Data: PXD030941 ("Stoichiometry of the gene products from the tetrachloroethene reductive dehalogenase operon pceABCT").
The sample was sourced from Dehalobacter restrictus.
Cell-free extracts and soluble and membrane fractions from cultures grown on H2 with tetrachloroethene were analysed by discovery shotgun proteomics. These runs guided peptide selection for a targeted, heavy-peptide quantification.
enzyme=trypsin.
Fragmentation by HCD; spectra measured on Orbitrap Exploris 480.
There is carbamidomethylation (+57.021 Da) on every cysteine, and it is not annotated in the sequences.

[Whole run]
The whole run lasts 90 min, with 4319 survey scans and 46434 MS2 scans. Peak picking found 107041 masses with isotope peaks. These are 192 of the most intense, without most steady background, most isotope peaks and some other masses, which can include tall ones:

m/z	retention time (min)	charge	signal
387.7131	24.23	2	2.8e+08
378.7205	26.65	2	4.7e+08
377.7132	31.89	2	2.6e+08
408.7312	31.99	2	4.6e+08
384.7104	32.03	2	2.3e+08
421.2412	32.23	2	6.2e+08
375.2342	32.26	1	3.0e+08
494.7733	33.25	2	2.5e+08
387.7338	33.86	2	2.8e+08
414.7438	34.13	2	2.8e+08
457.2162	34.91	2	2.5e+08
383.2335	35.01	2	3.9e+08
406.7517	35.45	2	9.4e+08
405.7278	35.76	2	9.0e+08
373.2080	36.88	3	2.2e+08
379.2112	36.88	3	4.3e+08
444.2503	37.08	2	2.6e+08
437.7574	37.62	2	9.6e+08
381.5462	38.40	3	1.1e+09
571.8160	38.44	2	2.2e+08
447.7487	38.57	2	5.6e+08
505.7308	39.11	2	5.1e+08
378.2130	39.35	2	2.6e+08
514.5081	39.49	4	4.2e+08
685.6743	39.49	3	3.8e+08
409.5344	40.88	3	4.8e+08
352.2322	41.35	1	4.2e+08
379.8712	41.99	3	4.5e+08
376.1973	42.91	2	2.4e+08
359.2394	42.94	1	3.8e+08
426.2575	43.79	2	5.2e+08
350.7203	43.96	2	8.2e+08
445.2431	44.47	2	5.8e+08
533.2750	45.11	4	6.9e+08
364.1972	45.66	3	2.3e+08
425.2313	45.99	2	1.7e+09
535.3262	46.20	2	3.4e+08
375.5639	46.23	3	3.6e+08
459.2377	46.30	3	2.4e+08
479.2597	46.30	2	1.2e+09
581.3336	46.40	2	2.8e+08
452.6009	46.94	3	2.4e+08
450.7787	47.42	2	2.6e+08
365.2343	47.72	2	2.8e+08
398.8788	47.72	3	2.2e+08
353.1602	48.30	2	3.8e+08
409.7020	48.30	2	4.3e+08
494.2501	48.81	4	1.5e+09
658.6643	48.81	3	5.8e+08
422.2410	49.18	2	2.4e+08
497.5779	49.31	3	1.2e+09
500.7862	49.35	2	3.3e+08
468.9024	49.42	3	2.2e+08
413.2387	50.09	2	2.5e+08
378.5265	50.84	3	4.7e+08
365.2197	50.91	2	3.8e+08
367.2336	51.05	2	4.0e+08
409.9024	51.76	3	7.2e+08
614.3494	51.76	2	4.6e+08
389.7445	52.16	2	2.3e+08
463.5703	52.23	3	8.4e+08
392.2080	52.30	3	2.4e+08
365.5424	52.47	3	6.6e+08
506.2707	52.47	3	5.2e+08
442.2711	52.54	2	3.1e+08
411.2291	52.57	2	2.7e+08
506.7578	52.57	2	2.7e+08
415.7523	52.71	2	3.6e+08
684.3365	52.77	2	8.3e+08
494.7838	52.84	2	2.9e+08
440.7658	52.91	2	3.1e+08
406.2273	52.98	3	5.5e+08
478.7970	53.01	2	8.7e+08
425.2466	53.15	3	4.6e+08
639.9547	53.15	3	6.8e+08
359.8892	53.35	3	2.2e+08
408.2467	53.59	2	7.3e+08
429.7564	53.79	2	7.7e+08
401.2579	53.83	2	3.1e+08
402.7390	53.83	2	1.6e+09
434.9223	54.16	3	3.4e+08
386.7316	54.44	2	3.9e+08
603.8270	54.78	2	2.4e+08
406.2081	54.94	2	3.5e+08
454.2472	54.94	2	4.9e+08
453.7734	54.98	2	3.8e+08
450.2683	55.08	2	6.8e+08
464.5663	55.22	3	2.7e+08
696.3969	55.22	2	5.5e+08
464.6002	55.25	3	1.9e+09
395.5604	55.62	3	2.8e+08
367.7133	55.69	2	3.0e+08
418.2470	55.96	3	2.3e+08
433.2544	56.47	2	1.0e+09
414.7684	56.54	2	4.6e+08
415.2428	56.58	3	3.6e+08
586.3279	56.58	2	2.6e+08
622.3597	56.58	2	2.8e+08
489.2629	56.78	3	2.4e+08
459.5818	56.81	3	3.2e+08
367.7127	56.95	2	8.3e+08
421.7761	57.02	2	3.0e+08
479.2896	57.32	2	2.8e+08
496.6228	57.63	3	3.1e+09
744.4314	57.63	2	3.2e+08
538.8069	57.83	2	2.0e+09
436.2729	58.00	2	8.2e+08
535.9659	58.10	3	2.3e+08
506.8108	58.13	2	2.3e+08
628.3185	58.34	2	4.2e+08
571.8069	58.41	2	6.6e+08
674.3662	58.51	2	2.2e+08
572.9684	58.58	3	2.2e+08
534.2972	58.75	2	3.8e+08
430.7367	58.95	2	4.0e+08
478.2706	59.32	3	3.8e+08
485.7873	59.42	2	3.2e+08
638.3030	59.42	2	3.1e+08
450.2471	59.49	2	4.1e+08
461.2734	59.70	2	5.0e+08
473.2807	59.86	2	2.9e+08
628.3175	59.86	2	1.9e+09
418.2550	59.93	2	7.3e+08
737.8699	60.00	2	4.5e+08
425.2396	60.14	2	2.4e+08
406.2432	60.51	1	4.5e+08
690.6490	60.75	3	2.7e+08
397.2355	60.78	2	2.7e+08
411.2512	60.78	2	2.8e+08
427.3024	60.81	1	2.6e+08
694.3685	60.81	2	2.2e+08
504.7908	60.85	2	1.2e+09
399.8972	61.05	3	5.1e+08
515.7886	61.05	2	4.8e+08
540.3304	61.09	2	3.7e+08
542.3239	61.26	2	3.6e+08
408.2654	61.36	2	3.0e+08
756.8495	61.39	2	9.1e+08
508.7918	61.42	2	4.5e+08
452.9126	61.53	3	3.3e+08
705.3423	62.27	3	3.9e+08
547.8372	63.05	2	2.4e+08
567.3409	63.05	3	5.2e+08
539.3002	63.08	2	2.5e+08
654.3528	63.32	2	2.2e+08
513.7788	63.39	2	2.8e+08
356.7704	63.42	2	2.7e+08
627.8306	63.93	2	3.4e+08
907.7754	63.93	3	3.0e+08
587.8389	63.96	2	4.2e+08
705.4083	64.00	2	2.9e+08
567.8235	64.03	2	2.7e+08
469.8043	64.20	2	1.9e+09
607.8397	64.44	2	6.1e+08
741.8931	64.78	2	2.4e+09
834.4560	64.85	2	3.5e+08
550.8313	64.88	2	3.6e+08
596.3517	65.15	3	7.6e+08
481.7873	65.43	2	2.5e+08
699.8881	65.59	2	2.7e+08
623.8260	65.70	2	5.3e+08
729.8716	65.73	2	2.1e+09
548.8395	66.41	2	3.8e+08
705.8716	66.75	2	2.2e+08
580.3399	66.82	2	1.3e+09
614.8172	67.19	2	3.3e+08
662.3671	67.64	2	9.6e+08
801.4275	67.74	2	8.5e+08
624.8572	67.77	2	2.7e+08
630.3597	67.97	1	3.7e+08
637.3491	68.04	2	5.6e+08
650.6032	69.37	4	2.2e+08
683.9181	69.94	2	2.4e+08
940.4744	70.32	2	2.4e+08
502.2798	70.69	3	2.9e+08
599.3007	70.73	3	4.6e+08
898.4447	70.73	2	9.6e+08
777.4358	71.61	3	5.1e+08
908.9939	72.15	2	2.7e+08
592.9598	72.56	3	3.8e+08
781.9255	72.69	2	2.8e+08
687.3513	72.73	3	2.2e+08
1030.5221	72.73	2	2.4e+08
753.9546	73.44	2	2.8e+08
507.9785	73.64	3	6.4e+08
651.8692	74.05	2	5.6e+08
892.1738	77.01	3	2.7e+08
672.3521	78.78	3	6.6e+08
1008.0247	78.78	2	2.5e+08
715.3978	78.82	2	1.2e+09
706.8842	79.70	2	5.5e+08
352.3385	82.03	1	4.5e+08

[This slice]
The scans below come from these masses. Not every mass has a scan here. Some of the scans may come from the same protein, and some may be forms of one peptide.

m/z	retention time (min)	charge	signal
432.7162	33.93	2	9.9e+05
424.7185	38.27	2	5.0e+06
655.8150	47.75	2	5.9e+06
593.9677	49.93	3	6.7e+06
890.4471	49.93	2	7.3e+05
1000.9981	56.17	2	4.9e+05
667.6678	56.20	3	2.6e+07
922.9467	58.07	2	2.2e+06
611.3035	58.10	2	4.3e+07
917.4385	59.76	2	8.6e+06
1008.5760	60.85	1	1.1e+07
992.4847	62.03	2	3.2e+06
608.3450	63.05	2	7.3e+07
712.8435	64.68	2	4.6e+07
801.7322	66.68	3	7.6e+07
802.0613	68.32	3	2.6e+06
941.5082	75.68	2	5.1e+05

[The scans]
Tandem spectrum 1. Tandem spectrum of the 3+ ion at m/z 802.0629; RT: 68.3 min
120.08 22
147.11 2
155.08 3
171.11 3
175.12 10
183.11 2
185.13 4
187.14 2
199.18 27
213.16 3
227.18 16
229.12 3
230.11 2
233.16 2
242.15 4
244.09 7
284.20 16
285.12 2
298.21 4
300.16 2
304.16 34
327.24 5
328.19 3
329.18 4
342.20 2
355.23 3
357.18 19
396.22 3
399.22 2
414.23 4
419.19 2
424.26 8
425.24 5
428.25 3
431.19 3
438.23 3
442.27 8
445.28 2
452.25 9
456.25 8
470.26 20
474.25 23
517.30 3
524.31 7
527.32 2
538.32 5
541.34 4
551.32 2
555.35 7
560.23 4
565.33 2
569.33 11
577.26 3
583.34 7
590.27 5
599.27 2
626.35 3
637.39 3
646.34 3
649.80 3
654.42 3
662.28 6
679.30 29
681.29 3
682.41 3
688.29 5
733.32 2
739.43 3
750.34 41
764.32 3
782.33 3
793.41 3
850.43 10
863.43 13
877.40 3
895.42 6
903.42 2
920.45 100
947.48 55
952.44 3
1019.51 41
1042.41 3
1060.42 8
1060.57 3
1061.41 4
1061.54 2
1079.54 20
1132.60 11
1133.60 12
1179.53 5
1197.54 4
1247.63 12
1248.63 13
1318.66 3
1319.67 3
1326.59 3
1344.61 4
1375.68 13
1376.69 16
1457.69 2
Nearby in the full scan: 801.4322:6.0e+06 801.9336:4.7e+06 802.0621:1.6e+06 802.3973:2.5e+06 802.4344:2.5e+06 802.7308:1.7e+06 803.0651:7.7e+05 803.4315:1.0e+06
Explained peaks:
y1 147.11
y4 517.30
y5 646.34
y6 793.41
y7 850.43
y8 947.48
y8++ 474.25
y9 1060.57
b7 782.33
b8 895.42
b9 952.44
b12 1197.54
b12++ 599.27
b13 1344.61
b14 1457.69
b7-H2O 764.32
b8-H2O 877.40
b12-H2O 1179.53
b12-H2O++ 590.27
b13-H2O 1326.59
imm. F 120.08
Suggested sequence: GEN[Deamidated]HELTIGSGTFIPGFEEQLK
ID confidence: good, 90%

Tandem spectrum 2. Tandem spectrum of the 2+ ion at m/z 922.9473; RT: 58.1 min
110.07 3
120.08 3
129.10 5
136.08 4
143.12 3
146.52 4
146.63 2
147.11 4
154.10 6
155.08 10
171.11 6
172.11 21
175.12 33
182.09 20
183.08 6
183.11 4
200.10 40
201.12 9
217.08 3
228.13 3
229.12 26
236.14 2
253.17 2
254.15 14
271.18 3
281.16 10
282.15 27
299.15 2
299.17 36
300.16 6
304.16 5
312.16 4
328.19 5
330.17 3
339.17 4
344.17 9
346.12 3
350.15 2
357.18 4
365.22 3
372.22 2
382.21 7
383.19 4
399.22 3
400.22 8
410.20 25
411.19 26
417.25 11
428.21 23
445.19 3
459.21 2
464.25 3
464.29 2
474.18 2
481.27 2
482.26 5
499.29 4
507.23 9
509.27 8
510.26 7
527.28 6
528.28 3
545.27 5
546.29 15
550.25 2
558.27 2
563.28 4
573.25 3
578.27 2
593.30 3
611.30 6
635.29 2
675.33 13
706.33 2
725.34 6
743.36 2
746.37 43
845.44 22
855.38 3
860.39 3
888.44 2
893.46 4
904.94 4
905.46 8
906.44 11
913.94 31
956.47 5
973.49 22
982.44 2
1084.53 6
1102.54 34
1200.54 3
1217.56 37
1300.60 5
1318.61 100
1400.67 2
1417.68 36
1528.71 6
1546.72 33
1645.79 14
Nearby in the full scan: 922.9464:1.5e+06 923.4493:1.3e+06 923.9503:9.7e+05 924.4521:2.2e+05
Explained peaks:
y1 175.12
y2 304.16
y3 417.25
y4 546.29
y5 675.33
y6 746.37
y7 845.44
y8 973.49
y9 1102.54
y10 1217.56
y11 1318.61
y12 1417.68
y13 1546.72
y14 1645.79
b2 200.10
b3 299.17
b4 428.21
b5 527.28
b7 743.36
y3-NH3 400.22
y4-H2O 528.28
y8-NH3 956.47
y9-H2O 1084.53
y10-NH3 1200.54
y11-H2O 1300.60
y13-H2O 1528.71
b2-H2O 182.09
b2-NH3 183.08
b3-H2O 281.16
b3-NH3 282.15
b4-H2O 410.20
b4-NH3 411.19
b5-H2O 509.27
b5-NH3 510.26
b6-NH3 611.30
b7-H2O 725.34
b9-H2O 982.44
a2 172.11
a3 271.18
a5 499.29
p-H2O++ 913.94
internal-AV-CO 143.12
internal-AV 171.11
internal-VT-H2O 183.11
internal-VT 201.12
internal-TD 217.08
internal-QV 228.13
internal-VE 229.12
internal-AVE 300.16
internal-EVT-H2O 312.16
internal-VEV 328.19
internal-EVT 330.17
internal-EQV-H2O 339.17
internal-TDE 346.12
internal-EQV 357.18
internal-AVEV 399.22
internal-EVTD 445.19
internal-TDEQ 474.18
Suggested sequence: QAVEVTDEQVAEELER
ID confidence: firm, 99%

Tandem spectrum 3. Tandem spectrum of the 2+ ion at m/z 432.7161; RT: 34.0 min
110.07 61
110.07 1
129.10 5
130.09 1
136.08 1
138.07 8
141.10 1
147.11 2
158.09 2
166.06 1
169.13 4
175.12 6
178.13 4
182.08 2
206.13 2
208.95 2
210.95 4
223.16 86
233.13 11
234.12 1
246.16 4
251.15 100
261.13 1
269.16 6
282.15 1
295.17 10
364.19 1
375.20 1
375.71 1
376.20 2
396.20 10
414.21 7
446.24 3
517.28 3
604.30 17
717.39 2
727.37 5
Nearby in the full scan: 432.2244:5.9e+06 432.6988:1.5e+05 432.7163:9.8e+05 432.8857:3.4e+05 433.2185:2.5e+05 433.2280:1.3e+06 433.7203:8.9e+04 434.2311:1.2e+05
Explained peaks:
y1 175.12
y2 246.16
y3 375.20
y4 446.24
y5 517.28
y6 604.30
y7 717.39
b2 261.13
y1-NH3 158.09
a2 233.13
Suggested sequence: M[Oxidation]ISAAEAR
ID confidence: good, 90%

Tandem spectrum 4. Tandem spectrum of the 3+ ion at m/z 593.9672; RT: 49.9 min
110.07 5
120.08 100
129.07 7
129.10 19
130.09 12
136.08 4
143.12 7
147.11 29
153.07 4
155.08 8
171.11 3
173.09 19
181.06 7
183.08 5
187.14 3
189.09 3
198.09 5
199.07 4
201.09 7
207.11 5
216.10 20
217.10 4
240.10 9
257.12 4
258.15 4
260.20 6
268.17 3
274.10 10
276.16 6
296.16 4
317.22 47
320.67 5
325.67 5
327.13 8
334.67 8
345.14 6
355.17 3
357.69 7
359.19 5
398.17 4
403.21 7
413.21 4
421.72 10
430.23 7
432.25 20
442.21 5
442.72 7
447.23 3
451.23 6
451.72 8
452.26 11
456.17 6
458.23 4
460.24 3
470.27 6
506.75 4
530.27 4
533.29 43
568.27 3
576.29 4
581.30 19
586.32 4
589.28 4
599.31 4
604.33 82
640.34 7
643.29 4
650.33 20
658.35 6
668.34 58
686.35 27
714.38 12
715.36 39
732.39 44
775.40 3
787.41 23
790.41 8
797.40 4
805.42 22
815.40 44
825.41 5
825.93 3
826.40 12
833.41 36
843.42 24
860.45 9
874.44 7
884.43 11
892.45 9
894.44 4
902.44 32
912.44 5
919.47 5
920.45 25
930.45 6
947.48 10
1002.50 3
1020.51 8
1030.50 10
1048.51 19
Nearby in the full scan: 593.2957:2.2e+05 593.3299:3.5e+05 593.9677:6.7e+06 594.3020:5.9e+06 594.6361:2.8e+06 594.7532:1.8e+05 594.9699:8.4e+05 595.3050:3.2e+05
Explained peaks:
y1 147.11
y2 260.20
y3 317.22
y4 432.25
y5 533.29
y6 604.33
y7 732.39
y8 860.45
y9 947.48
y14++ 790.41
y15++ 825.93
b2 201.09
b4 470.27
b5 599.31
b6 686.35
b7 833.41
b8 920.45
b9 1048.51
y1-H2O 129.10
y1-NH3 130.09
y5-H2O++ 258.15
y6-H2O 586.32
y7-H2O 714.38
y7-NH3 715.36
y7-H2O++ 357.69
y8-NH3 843.42
y8-H2O++ 421.72
y9-NH3 930.45
b2-H2O 183.08
b3-H2O 296.16
b4-H2O 452.26
b5-H2O 581.30
b6-H2O 668.34
b6-H2O++ 334.67
b7-H2O 815.40
b8-H2O 902.44
b8-H2O++ 451.72
b9-H2O 1030.50
a2 173.09
a6 658.35
a7 805.42
a8 892.45
a9 1020.51
internal-GL-CO 143.12
internal-GL 171.11
internal-SQ-H2O 198.09
internal-SQ 216.10
internal-QQ 257.12
internal-TDG 274.10
internal-ATDG 345.14
imm. F 120.08
Suggested sequence: EALRESFSQQATDGLK
ID confidence: firm, 99%

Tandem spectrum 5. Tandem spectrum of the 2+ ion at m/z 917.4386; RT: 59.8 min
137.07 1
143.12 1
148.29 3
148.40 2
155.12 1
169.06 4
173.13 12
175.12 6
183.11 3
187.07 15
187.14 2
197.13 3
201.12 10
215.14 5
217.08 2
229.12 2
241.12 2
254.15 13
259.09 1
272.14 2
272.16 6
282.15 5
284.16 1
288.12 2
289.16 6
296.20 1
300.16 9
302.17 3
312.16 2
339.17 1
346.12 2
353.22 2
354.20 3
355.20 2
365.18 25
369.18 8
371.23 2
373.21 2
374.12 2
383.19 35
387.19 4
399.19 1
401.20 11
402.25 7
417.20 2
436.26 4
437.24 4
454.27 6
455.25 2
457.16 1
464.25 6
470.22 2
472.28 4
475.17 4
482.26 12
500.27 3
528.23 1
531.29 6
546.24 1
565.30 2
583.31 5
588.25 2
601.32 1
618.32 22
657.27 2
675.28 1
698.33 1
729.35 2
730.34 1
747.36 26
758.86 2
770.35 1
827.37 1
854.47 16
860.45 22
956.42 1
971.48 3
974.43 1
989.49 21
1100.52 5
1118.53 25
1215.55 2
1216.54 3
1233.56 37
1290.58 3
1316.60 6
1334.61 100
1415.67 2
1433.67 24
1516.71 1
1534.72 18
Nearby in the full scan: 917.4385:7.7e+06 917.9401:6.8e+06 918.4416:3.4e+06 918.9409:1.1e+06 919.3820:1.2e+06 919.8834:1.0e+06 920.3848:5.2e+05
Explained peaks:
y1 175.12
y2 289.16
y3 402.25
y4 531.29
y5 618.32
y6 747.36
y7 860.45
y8 989.49
y9 1118.53
y10 1233.56
y11 1334.61
y12 1433.67
y13 1534.72
b2 187.07
b3 300.16
b4 401.20
b5 500.27
b6 601.32
b9 974.43
y2-NH3 272.14
y6-H2O 729.35
y6-NH3 730.34
y8-H2O 971.48
y9-H2O 1100.52
y10-H2O 1215.55
y11-H2O 1316.60
y12-H2O 1415.67
y13-H2O 1516.71
y13-H2O++ 758.86
b2-H2O 169.06
b3-H2O 282.15
b4-H2O 383.19
b5-H2O 482.26
b6-H2O 583.31
b7-H2O 698.33
b8-H2O 827.37
b9-H2O 956.42
a3 272.16
a4 373.21
a5 472.28
internal-TV-CO 173.13
internal-TV-H2O 183.11
internal-IT-CO 187.14
internal-IT-H2O 197.13
internal-TV 201.12
internal-IT 215.14
internal-TD 217.08
internal-EE 259.09
internal-TVT-H2O 284.16
internal-TVT 302.17
internal-TDE 346.12
internal-GITV 371.23
internal-DEE 374.12
internal-TVTD 417.20
internal-TDEE 475.17
Suggested sequence: EGITVTDEEIESEINR
ID confidence: firm, 99%

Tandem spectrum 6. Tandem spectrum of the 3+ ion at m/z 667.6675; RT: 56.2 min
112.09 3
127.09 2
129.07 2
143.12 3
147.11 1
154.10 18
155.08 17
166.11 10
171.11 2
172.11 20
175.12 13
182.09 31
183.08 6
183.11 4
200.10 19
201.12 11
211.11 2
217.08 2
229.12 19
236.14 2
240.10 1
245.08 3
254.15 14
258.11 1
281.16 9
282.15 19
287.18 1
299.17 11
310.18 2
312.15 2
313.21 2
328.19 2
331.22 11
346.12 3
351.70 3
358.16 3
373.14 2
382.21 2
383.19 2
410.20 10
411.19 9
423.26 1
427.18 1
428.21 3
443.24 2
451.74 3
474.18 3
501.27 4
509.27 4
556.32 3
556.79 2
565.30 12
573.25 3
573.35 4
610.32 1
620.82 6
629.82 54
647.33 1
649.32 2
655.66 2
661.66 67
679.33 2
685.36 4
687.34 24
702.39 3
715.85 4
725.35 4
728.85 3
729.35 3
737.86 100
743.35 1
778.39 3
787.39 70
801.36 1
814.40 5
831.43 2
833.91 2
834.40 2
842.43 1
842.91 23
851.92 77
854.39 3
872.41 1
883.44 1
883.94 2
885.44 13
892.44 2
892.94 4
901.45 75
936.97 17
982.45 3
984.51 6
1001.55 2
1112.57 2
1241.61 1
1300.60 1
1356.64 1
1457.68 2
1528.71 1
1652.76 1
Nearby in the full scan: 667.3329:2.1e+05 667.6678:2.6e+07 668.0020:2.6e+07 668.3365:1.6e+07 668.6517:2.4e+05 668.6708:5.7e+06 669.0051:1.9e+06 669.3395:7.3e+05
Against scan 2, the neutral mass is about 156.10 Da heavier. Shared peaks include that scan's b2, b3, b4, b7 and y1. Shifted by that mass: that scan's y3 to 573.35 (y4 here), y4 to 702.39 (y5 here), y5 to 831.43 (y6 here), y7 to 1001.55 (y8 here).
Explained peaks:
y1 175.12
y2 331.22
y2++ 166.11
y4 573.35
y4++ 287.18
y5 702.39
y5++ 351.70
y6 831.43
y7++ 451.74
y8 1001.55
y8++ 501.27
y9++ 565.30
y10++ 629.82
y11++ 687.34
y12++ 737.86
y13++ 787.39
y14++ 851.92
y15++ 901.45
y16++ 936.97
b2 200.10
b3 299.17
b4 428.21
b7 743.35
y2-H2O 313.21
y3-NH3 443.24
y4-NH3 556.32
y5-NH3 685.36
y6-NH3 814.40
y7-NH3 885.44
y8-NH3 984.51
y9-NH3 1112.57
y9-NH3++ 556.79
y10-NH3 1241.61
y10-H2O++ 620.82
y11-NH3 1356.64
y12-NH3 1457.68
y12-H2O++ 728.85
y12-NH3++ 729.35
y13-H2O++ 778.39
y14-H2O++ 842.91
y15-H2O++ 892.44
y15-NH3++ 892.94
b2-H2O 182.09
b2-NH3 183.08
b3-H2O 281.16
b3-NH3 282.15
b4-H2O 410.20
b4-NH3 411.19
b5-H2O 509.27
b6-H2O 610.32
b7-H2O 725.35
b8-H2O 854.39
b9-H2O 982.45
b15-H2O 1652.76
a2 172.11
p-H2O+++ 661.66
internal-AV-CO 143.12
internal-AV 171.11
internal-VT-H2O 183.11
internal-VT 201.12
internal-VE-H2O 211.11
internal-TD 217.08
internal-VE 229.12
internal-EQ-H2O 240.10
internal-DE 245.08
internal-EQ 258.11
internal-VEV-H2O 310.18
internal-VEV 328.19
internal-TDE 346.12
internal-DEQ 373.14
internal-TDEQ 474.18
imm. R-NH3 112.09
Suggested sequence: QAVEVTDEQVAEELERR
ID confidence: firm, 99%

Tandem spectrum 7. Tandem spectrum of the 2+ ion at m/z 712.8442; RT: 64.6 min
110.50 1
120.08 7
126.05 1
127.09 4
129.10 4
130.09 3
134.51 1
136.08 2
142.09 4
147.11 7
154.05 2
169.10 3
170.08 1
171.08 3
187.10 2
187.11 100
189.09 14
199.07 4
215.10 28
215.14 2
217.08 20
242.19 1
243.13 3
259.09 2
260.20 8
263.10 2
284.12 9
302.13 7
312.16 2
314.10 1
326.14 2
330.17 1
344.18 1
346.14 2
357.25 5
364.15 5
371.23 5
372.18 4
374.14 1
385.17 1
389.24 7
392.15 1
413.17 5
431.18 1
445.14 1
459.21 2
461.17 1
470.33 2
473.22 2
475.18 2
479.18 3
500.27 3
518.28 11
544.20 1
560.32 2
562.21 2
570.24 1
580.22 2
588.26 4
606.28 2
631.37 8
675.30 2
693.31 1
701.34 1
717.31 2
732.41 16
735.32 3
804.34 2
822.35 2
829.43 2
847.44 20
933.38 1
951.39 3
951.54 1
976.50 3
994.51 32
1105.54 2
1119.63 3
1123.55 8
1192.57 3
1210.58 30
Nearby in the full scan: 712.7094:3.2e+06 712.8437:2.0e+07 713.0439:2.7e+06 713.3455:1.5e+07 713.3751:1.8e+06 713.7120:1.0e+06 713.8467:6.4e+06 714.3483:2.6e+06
Explained peaks:
y1 147.11
y2 260.20
y3 389.24
y4 518.28
y5 631.37
y6 732.41
y7 847.44
y8 994.51
y9 1123.55
y10 1210.58
b2 215.10
b3 302.13
b4 431.18
y1-H2O 129.10
y1-NH3 130.09
y2-H2O 242.19
y3-H2O 371.23
y4-H2O 500.27
y7-H2O 829.43
y8-H2O 976.50
y9-H2O 1105.54
y10-H2O 1192.57
b3-H2O 284.12
b4-H2O 413.17
a2 187.11
internal-SE-CO 189.09
internal-SE-H2O 199.07
internal-TL 215.14
internal-SE 217.08
internal-LE 243.13
internal-EE 259.09
internal-FD 263.10
internal-DTL-H2O 312.16
internal-DTL 330.17
internal-TLE 344.18
internal-SEF-H2O 346.14
internal-SEF 364.15
internal-LEE 372.18
internal-EFD-H2O 374.14
internal-EFD 392.15
internal-DTLE 459.21
internal-TLEE 473.22
internal-SEFD 479.18
imm. F 120.08
Suggested sequence: DVSEFDTLEELK
ID confidence: firm, 99%

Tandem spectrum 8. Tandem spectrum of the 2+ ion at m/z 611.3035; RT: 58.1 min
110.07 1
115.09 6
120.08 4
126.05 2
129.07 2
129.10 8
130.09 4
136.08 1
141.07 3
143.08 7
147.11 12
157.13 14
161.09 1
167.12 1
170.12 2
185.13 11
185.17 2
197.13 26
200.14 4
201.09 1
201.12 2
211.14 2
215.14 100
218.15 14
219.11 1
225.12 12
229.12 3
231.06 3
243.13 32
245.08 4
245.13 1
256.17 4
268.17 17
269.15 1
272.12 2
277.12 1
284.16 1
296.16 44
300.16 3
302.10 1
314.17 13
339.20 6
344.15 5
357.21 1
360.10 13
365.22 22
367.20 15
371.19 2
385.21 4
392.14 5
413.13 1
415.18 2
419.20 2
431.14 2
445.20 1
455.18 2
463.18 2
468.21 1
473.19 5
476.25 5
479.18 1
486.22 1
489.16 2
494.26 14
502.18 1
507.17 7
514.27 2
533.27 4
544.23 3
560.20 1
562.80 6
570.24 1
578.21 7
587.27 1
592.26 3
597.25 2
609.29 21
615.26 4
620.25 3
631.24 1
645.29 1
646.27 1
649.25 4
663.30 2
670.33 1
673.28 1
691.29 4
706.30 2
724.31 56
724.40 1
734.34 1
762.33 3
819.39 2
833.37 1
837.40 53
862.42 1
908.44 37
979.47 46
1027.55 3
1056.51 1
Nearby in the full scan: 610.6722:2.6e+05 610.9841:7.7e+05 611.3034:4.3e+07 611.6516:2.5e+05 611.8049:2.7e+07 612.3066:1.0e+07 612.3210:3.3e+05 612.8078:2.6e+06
Explained peaks:
y1 147.11
y2 218.15
y3 365.22
y4 494.26
y5 609.29
y6 724.31
y7 837.40
y7++ 419.20
y8 908.44
y9 979.47
b2 243.13
b3 314.17
b4 385.21
y1-H2O 129.10
y1-NH3 130.09
y2-H2O 200.14
y2-NH3 201.12
y4-H2O 476.25
y5-NH3 592.26
y6-H2O 706.30
y7-H2O 819.39
b2-H2O 225.12
b3-H2O 296.16
b4-H2O 367.20
a2 215.14
a4 357.21
internal-AA-CO 115.09
internal-AA 143.08
internal-LA-CO 157.13
internal-LA 185.13
internal-FA 219.11
internal-LD 229.12
internal-DD 231.06
internal-DE 245.08
internal-LAA 256.17
internal-EF 277.12
internal-ALD 300.16
internal-LDD 344.15
internal-DDE 360.10
internal-AALD 371.19
internal-DEF 392.14
internal-ALDD 415.18
internal-DEFA 463.18
internal-LDDE 473.19
internal-DDEF 507.17
imm. F 120.08
Suggested sequence: ELAALDDEFAK
ID confidence: firm, 99%

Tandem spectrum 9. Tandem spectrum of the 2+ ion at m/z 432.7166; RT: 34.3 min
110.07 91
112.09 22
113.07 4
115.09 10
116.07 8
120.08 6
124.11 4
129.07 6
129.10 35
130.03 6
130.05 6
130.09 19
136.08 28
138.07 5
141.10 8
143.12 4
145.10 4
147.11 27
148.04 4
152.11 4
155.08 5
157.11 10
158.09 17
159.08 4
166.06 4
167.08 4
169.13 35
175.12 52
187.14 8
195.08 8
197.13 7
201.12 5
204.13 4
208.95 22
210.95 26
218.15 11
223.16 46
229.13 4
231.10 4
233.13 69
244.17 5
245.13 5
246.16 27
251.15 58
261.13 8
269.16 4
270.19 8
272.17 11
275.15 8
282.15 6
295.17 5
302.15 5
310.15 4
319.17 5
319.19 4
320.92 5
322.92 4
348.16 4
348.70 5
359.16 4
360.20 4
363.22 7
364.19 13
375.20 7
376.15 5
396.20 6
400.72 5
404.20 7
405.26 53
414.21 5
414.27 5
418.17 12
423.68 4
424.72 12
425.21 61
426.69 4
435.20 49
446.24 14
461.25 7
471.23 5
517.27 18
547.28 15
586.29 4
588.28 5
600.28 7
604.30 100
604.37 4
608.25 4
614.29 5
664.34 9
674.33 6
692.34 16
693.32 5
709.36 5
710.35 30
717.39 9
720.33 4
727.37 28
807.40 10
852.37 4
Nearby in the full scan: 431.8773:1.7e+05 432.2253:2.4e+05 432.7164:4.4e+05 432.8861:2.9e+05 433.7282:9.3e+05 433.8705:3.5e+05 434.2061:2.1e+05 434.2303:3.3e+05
Same precursor as scan 3 and at about the same time. Recurring here: that scan's b2, y1, y2, y3, y4, y5, y6 and y7.
Explained peaks:
y1 175.12
y2 246.16
y3 375.20
y4 446.24
y5 517.27
y6 604.30
y7 717.39
b2 261.13
b3 348.16
y1-H2O 157.11
y1-NH3 158.09
y2-NH3 229.13
y6-H2O 586.29
b2-CH4SO 197.13
a2 233.13
p-CH4SO++ 400.72
internal-SAAE 359.16
imm. R-NH3 112.09
Suggested sequence: M[Oxidation]ISAAEAR
ID confidence: firm, 99%

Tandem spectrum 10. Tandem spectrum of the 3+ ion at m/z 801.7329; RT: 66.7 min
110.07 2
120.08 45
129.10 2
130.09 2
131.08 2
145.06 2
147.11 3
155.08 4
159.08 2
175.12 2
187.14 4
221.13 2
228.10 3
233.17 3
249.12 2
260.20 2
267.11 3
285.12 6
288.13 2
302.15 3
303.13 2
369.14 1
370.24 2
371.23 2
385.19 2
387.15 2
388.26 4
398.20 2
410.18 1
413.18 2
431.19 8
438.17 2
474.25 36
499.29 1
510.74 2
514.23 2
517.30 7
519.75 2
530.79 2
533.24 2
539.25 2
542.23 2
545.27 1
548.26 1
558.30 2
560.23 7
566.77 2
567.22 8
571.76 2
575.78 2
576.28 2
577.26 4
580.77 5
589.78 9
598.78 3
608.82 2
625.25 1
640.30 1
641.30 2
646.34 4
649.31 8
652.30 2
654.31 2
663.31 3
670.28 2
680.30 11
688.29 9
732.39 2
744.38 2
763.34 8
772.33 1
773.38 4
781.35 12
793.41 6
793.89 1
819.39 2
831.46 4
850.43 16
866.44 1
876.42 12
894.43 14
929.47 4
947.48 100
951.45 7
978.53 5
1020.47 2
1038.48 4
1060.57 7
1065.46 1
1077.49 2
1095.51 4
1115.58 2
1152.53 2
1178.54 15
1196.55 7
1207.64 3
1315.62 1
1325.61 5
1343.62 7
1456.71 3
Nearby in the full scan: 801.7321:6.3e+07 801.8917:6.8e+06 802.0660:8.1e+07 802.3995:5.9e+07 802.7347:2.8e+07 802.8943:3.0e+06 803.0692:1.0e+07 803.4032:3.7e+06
Relative to scan 1, this peptide measures about 0.99 Da lighter. The peaks in common include that scan's y1, y4, y5, y6, y7, y8, y8++ and y9. Moved by the same mass, divided by the ion's charge: that scan's b7 to 781.35, b8 to 894.43, b9 to 951.45, b12 to 1196.55, b12++ to 598.78.
Explained peaks:
y1 147.11
y2 260.20
y3 388.26
y4 517.30
y5 646.34
y6 793.41
y7 850.43
y8 947.48
y8++ 474.25
y9 1060.57
y9++ 530.79
y10 1207.64
b4 438.17
b5 567.22
b6 680.30
b7 781.35
b8 894.43
b9 951.45
b10 1038.48
b10++ 519.75
b11 1095.51
b11++ 548.26
b12 1196.55
b12++ 598.78
b13 1343.62
b14 1456.71
y1-H2O 129.10
y1-NH3 130.09
y3-H2O 370.24
y3-NH3 371.23
y4-H2O 499.29
y8-H2O 929.47
b7-H2O 763.34
b8-H2O 876.42
b10-H2O 1020.47
b10-H2O++ 510.74
b11-H2O 1077.49
b11-H2O++ 539.25
b12-H2O 1178.54
b12-H2O++ 589.78
b13-H2O 1325.61
b13-H2O++ 663.31
a2 159.08
a4 410.18
a6 652.30
a8 866.44
a13 1315.62
internal-GS 145.06
internal-PG 155.08
internal-TF-CO 221.13
internal-TF 249.12
internal-HE 267.11
internal-PGF 302.15
internal-GSGT 303.13
internal-EEQ-H2O 369.14
internal-EEQ 387.15
internal-PGFE 431.19
internal-PGFEE 560.23
internal-PGFEEQ 688.29
imm. H 110.07
imm. F 120.08
Suggested sequence: GENHELTIGSGTFIPGFEEQLK
ID confidence: firm, 99%

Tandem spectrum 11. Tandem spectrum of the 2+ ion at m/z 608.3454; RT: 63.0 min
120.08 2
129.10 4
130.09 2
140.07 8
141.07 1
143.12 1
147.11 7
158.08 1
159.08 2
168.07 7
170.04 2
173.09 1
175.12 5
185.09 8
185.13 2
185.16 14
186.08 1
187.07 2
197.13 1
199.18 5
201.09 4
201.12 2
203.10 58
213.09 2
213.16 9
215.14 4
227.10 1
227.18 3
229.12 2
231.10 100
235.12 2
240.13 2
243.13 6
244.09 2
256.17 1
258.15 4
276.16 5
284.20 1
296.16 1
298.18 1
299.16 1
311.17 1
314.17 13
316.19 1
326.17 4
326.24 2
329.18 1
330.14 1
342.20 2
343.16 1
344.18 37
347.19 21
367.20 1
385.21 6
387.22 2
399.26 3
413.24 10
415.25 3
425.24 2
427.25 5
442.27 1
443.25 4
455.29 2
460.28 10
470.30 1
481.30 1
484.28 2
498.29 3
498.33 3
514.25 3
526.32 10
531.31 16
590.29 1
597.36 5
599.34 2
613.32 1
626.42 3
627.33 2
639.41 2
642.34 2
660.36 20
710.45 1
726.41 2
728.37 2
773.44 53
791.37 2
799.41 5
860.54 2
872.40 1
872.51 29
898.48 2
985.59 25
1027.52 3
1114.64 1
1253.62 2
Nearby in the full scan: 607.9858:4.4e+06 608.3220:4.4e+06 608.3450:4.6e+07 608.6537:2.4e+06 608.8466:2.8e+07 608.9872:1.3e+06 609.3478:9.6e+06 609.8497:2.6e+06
Explained peaks:
y1 147.11
y2 276.16
y3 347.19
y4 460.28
y5 531.31
y6 660.36
y7 773.44
y7++ 387.22
y8 872.51
y9 985.59
y10 1114.64
b2 231.10
b3 344.18
b4 443.25
y1-H2O 129.10
y1-NH3 130.09
y2-H2O 258.15
y3-H2O 329.18
y4-H2O 442.27
y6-H2O 642.34
b2-H2O 213.09
b3-H2O 326.17
b4-H2O 425.24
a2 203.10
a3 316.19
a4 415.25
p-H2O++ 599.34
internal-EA-CO 173.09
internal-AI 185.13
internal-LV-CO 185.16
internal-EA 201.09
internal-LV 213.16
internal-EL-CO 215.14
internal-EL 243.13
internal-AIA 256.17
internal-LEA-H2O 296.16
internal-LEA 314.17
internal-LVL 326.24
internal-ELV 342.20
internal-EAIA 385.21
internal-VLEA 413.24
internal-LEAI 427.25
internal-ELVL 455.29
Suggested sequence: TELVLEAIAEK
ID confidence: firm, 99%

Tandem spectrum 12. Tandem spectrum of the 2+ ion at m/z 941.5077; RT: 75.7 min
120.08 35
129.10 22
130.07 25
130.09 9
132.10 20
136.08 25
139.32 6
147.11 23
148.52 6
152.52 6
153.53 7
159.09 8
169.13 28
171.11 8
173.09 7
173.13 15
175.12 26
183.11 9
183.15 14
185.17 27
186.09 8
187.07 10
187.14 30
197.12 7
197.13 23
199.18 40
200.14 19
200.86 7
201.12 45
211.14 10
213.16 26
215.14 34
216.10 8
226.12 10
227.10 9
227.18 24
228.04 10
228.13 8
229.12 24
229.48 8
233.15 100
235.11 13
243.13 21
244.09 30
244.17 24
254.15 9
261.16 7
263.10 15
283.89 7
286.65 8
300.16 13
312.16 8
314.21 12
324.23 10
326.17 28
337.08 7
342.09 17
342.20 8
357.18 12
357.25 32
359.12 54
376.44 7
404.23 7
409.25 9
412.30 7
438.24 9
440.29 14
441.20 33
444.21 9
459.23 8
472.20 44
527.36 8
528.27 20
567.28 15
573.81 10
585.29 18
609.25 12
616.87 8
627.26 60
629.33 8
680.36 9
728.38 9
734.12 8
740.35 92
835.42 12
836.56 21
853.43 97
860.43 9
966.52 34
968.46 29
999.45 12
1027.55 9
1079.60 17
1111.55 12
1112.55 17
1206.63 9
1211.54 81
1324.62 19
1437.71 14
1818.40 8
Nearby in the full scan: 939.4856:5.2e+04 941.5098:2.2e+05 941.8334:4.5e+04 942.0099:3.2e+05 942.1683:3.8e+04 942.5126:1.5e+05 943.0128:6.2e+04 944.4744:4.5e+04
Explained peaks:
y1 132.10
y2 233.15
b2 227.18
b3 324.23
b8 853.43
b9 966.52
b10 1079.60
b13 1437.71
y2-H2O 215.14
y3-H2O 314.21
b8-H2O 835.42
a2 199.18
internal-GEI 300.16
internal-PVE 326.17
internal-IID 342.20
internal-IDQ 357.18
internal-DQD 359.12
internal-PVED 441.20
internal-IDQD 472.20
internal-PVEDGE 627.26
Suggested sequence: LIPVEDGEIIDQDIVTI
ID confidence: firm, 99%

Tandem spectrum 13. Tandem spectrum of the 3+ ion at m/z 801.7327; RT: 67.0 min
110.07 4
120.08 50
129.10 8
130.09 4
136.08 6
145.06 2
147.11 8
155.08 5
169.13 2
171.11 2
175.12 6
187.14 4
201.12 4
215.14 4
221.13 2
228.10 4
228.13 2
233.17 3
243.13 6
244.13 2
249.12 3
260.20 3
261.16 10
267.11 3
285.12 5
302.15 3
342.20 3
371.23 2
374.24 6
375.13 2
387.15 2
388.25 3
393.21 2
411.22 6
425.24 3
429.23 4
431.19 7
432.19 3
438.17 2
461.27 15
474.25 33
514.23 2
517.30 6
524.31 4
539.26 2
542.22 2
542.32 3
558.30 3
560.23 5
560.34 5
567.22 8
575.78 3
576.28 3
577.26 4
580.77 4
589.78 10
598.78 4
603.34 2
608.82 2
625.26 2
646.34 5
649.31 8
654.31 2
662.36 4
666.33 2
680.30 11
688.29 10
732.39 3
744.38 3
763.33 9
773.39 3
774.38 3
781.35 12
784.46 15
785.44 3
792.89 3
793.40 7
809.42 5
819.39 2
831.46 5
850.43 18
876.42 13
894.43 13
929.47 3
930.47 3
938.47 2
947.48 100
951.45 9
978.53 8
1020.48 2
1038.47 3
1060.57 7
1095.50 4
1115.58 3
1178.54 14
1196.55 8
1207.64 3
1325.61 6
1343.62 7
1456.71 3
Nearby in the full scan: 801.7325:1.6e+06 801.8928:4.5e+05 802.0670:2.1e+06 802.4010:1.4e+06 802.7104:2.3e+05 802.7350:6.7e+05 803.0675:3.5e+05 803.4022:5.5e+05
The same precursor as scan 10 and at about the same time. Recurring here: that scan's y4, y5, y6, y7, y8, y8++, y9 and y10.
Explained peaks:
y1 147.11
y2 260.20
y3 388.25
y4 517.30
y5 646.34
y6 793.40
y7 850.43
y8 947.48
y8++ 474.25
y9 1060.57
y10 1207.64
b4 438.17
b5 567.22
b6 680.30
b7 781.35
b8 894.43
b9 951.45
b11 1095.50
b12 1196.55
b12++ 598.78
b13 1343.62
b14 1456.71
y1-H2O 129.10
y1-NH3 130.09
y3-NH3 371.23
y8-H2O 929.47
b7-H2O 763.33
b8-H2O 876.42
b10-H2O 1020.48
b11-H2O++ 539.26
b12-H2O 1178.54
b12-H2O++ 589.78
b13-H2O 1325.61
internal-GS 145.06
internal-PG 155.08
internal-IG 171.11
internal-LT-CO 187.14
internal-LT 215.14
internal-TF-CO 221.13
internal-EL 243.13
internal-TF 249.12
internal-HE 267.11
internal-PGF 302.15
internal-EEQ 387.15
internal-PGFE 431.19
internal-PGFEE 560.23
internal-PGFEEQ 688.29
imm. H 110.07
imm. F 120.08
Suggested sequence: GENHELTIGSGTFIPGFEEQLK
ID confidence: firm, 99%

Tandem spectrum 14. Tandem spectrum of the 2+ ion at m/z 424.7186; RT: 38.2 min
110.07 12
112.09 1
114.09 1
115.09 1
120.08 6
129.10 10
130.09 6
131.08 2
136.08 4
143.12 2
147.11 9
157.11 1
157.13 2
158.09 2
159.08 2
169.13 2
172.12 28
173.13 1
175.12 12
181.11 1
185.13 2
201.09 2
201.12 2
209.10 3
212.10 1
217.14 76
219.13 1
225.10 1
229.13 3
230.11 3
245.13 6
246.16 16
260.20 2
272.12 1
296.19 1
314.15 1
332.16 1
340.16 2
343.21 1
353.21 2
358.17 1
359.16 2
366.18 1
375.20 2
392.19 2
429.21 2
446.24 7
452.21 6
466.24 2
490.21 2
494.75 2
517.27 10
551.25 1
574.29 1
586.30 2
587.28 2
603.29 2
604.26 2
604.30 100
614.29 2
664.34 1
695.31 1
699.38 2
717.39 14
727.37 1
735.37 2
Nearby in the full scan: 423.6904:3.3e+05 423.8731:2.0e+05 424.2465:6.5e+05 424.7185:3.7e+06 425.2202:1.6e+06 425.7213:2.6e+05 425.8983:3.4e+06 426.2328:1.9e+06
Compared with scan 3, the neutral mass is about 16.00 Da lighter. Recurring here: that scan's y1, y2, y3, y4, y5, y6 and y7. Moved by the same mass: that scan's b2 to 245.13.
Explained peaks:
y1 175.12
y2 246.16
y3 375.20
y4 446.24
y5 517.27
y6 604.30
y7 717.39
b2 245.13
b3 332.16
y1-H2O 157.11
y1-NH3 158.09
y2-NH3 229.13
y3-NH3 358.17
y4-NH3 429.21
y6-H2O 586.30
y6-NH3 587.28
y7-H2O 699.38
b3-H2O 314.15
a2 217.14
internal-SA-CO 131.08
internal-SA 159.08
internal-IS-CO 173.13
internal-AE 201.09
internal-IS 201.12
internal-SAA-H2O 212.10
internal-SAA 230.11
internal-AAE 272.12
internal-SAAE 359.16
imm. R-NH3 112.09
Suggested sequence: MISAAEAR
ID confidence: firm, 99%

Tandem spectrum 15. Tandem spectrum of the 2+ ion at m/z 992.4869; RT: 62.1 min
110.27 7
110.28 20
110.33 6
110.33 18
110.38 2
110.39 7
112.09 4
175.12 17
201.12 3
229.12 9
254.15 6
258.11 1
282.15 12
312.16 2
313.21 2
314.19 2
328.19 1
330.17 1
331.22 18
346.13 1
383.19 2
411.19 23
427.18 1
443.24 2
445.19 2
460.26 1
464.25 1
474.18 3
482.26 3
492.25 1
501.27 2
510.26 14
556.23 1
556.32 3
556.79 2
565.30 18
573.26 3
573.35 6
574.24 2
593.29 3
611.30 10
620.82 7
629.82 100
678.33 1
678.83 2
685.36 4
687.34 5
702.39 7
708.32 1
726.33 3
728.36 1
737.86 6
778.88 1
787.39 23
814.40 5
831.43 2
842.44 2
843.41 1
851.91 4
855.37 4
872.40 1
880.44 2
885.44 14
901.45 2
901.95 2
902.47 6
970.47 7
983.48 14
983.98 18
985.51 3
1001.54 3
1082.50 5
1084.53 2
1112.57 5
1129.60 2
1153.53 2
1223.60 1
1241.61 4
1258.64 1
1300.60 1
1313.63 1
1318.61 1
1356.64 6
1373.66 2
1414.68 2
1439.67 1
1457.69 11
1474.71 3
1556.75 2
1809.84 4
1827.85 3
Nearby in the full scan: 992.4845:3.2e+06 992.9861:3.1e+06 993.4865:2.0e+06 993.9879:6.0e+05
Against scan 6, the neutral mass is about 17.02 Da lighter. Shared peaks include scan 6's y8++, y9++, y10++, y11++, y12++, y13++, y14++ and y15++. Moved by the same mass: that scan's b3 to 282.15, b4 to 411.19, b7 to 726.33.
Explained peaks:
y1 175.12
y2 331.22
y3 460.26
y4 573.35
y5 702.39
y6 831.43
y7 902.47
y8 1001.54
y8++ 501.27
y9 1129.60
y9++ 565.30
y10 1258.64
y10++ 629.82
y11 1373.66
y11++ 687.34
y12 1474.71
y12++ 737.86
y13++ 787.39
y14++ 851.91
y15++ 901.45
b3 282.15
b4 411.19
b5 510.26
b6 611.30
b7 726.33
b8 855.37
b10 1082.50
b11 1153.53
b16 1809.84
y2-H2O 313.21
y2-NH3 314.19
y3-NH3 443.24
y4-NH3 556.32
y5-NH3 685.36
y6-NH3 814.40
y7-NH3 885.44
y9-NH3 1112.57
y9-NH3++ 556.79
y10-NH3 1241.61
y10-H2O++ 620.82
y11-NH3 1356.64
y11-H2O++ 678.33
y11-NH3++ 678.83
y12-NH3 1457.69
y13-NH3 1556.75
y13-NH3++ 778.88
b5-H2O 492.25
b6-H2O 593.29
b7-H2O 708.32
a3 254.15
a4 383.19
a5 482.26
p-H2O++ 983.48
p-NH3++ 983.98
internal-VT 201.12
internal-VE 229.12
internal-EQ 258.11
internal-EVT-H2O 312.16
internal-VEV 328.19
internal-EVT 330.17
internal-TDE 346.13
internal-EVTD 445.19
internal-TDEQ 474.18
imm. R-NH3 112.09
y15++ isotope 901.95
Suggested sequence: [Gln->pyro-Glu]-QAVEVTDEQVAEELERR
ID confidence: firm, 99%

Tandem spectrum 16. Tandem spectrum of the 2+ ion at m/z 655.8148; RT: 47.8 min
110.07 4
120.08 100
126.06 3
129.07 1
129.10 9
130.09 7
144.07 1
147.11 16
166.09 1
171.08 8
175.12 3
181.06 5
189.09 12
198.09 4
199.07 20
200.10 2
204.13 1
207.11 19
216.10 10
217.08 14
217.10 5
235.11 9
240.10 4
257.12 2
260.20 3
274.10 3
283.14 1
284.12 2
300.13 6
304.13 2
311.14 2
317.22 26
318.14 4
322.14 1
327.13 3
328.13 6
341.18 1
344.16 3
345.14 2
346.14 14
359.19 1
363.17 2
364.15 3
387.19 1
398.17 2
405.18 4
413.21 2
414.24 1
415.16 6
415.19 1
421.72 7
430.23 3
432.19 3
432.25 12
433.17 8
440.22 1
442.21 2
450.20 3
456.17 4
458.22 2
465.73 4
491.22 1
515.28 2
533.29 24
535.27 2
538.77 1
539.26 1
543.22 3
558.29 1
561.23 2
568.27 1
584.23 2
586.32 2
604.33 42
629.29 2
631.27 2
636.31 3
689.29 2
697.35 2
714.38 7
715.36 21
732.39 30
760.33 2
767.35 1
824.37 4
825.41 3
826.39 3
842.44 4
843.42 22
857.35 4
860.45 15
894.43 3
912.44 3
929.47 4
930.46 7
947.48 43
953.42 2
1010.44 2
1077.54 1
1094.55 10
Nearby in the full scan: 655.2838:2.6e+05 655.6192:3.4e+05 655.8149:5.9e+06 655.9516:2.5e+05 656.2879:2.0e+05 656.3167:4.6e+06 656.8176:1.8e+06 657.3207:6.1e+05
Compared with scan 4, this peptide measures about 469.26 Da lighter. Recurring here: scan 4's y2, y3, y4, y5, y6, y7, y8 and y9. Moved by the same mass: that scan's b6 to 217.08 (b2 here), b7 to 364.15 (b3 here).
Explained peaks:
y1 147.11
y2 260.20
y3 317.22
y4 432.25
y5 533.29
y6 604.33
y7 732.39
y8 860.45
y9 947.48
y10 1094.55
b2 217.08
b3 364.15
y1-H2O 129.10
y1-NH3 130.09
y4-H2O 414.24
y5-H2O 515.28
y6-H2O 586.32
y7-H2O 714.38
y7-NH3 715.36
y8-H2O 842.44
y8-NH3 843.42
y8-H2O++ 421.72
y9-H2O 929.47
y9-NH3 930.46
y9-NH3++ 465.73
y10-H2O++ 538.77
y10-NH3++ 539.26
b2-H2O 199.07
b3-H2O 346.14
b4-H2O 433.17
b5-H2O 561.23
b6-H2O 689.29
b7-H2O 760.33
a2 189.09
internal-SQ-H2O 198.09
internal-QA 200.10
internal-SF-CO 207.11
internal-SQ 216.10
internal-SF-H2O 217.10
internal-SF 235.11
internal-QQ 257.12
internal-TDG 274.10
internal-SFS-H2O 304.13
internal-SFS 322.14
internal-SQQ 344.16
internal-ATDG 345.14
internal-FSQ 363.17
internal-TDGL 387.19
internal-SQQA 415.19
internal-SFSQ 450.20
internal-FSQQ 491.22
imm. F 120.08
Suggested sequence: ESFSQQATDGLK
ID confidence: firm, 99%

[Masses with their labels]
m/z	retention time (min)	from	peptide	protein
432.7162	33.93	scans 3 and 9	M[Oxidation]ISAAEAR	tig
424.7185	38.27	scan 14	MISAAEAR	tig
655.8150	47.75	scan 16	ESFSQQATDGLK	tig
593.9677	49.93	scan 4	EALRESFSQQATDGLK	tig
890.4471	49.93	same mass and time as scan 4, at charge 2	EALRESFSQQATDGLK	tig
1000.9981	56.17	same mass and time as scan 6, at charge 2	QAVEVTDEQVAEELERR	tig
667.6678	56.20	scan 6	QAVEVTDEQVAEELERR	tig
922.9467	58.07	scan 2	QAVEVTDEQVAEELER	tig
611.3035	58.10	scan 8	ELAALDDEFAK	tig
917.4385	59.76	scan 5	EGITVTDEEIESEINR	tig
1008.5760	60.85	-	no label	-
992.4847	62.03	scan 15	[Gln->pyro-Glu]-QAVEVTDEQVAEELERR	tig
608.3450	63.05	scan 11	TELVLEAIAEK	tig
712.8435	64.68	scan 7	DVSEFDTLEELK	tig
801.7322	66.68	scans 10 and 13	GENHELTIGSGTFIPGFEEQLK	tig
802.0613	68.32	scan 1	GEN[Deamidated]HELTIGSGTFIPGFEEQLK	tig
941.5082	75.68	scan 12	LIPVEDGEIIDQDIVTI	tig

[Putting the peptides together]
- Scans 1, 2, 3, 4, 5, 6, 7, 8, 9, 10, 11, 12, 13, 14, 15 and 16: 11 peptides of Trigger factor (tig, A0A857DJN7). These scans cover residues 129-145, 152-168, 184-205, 246-268, 275-282 and 342-384 of its 449 residues.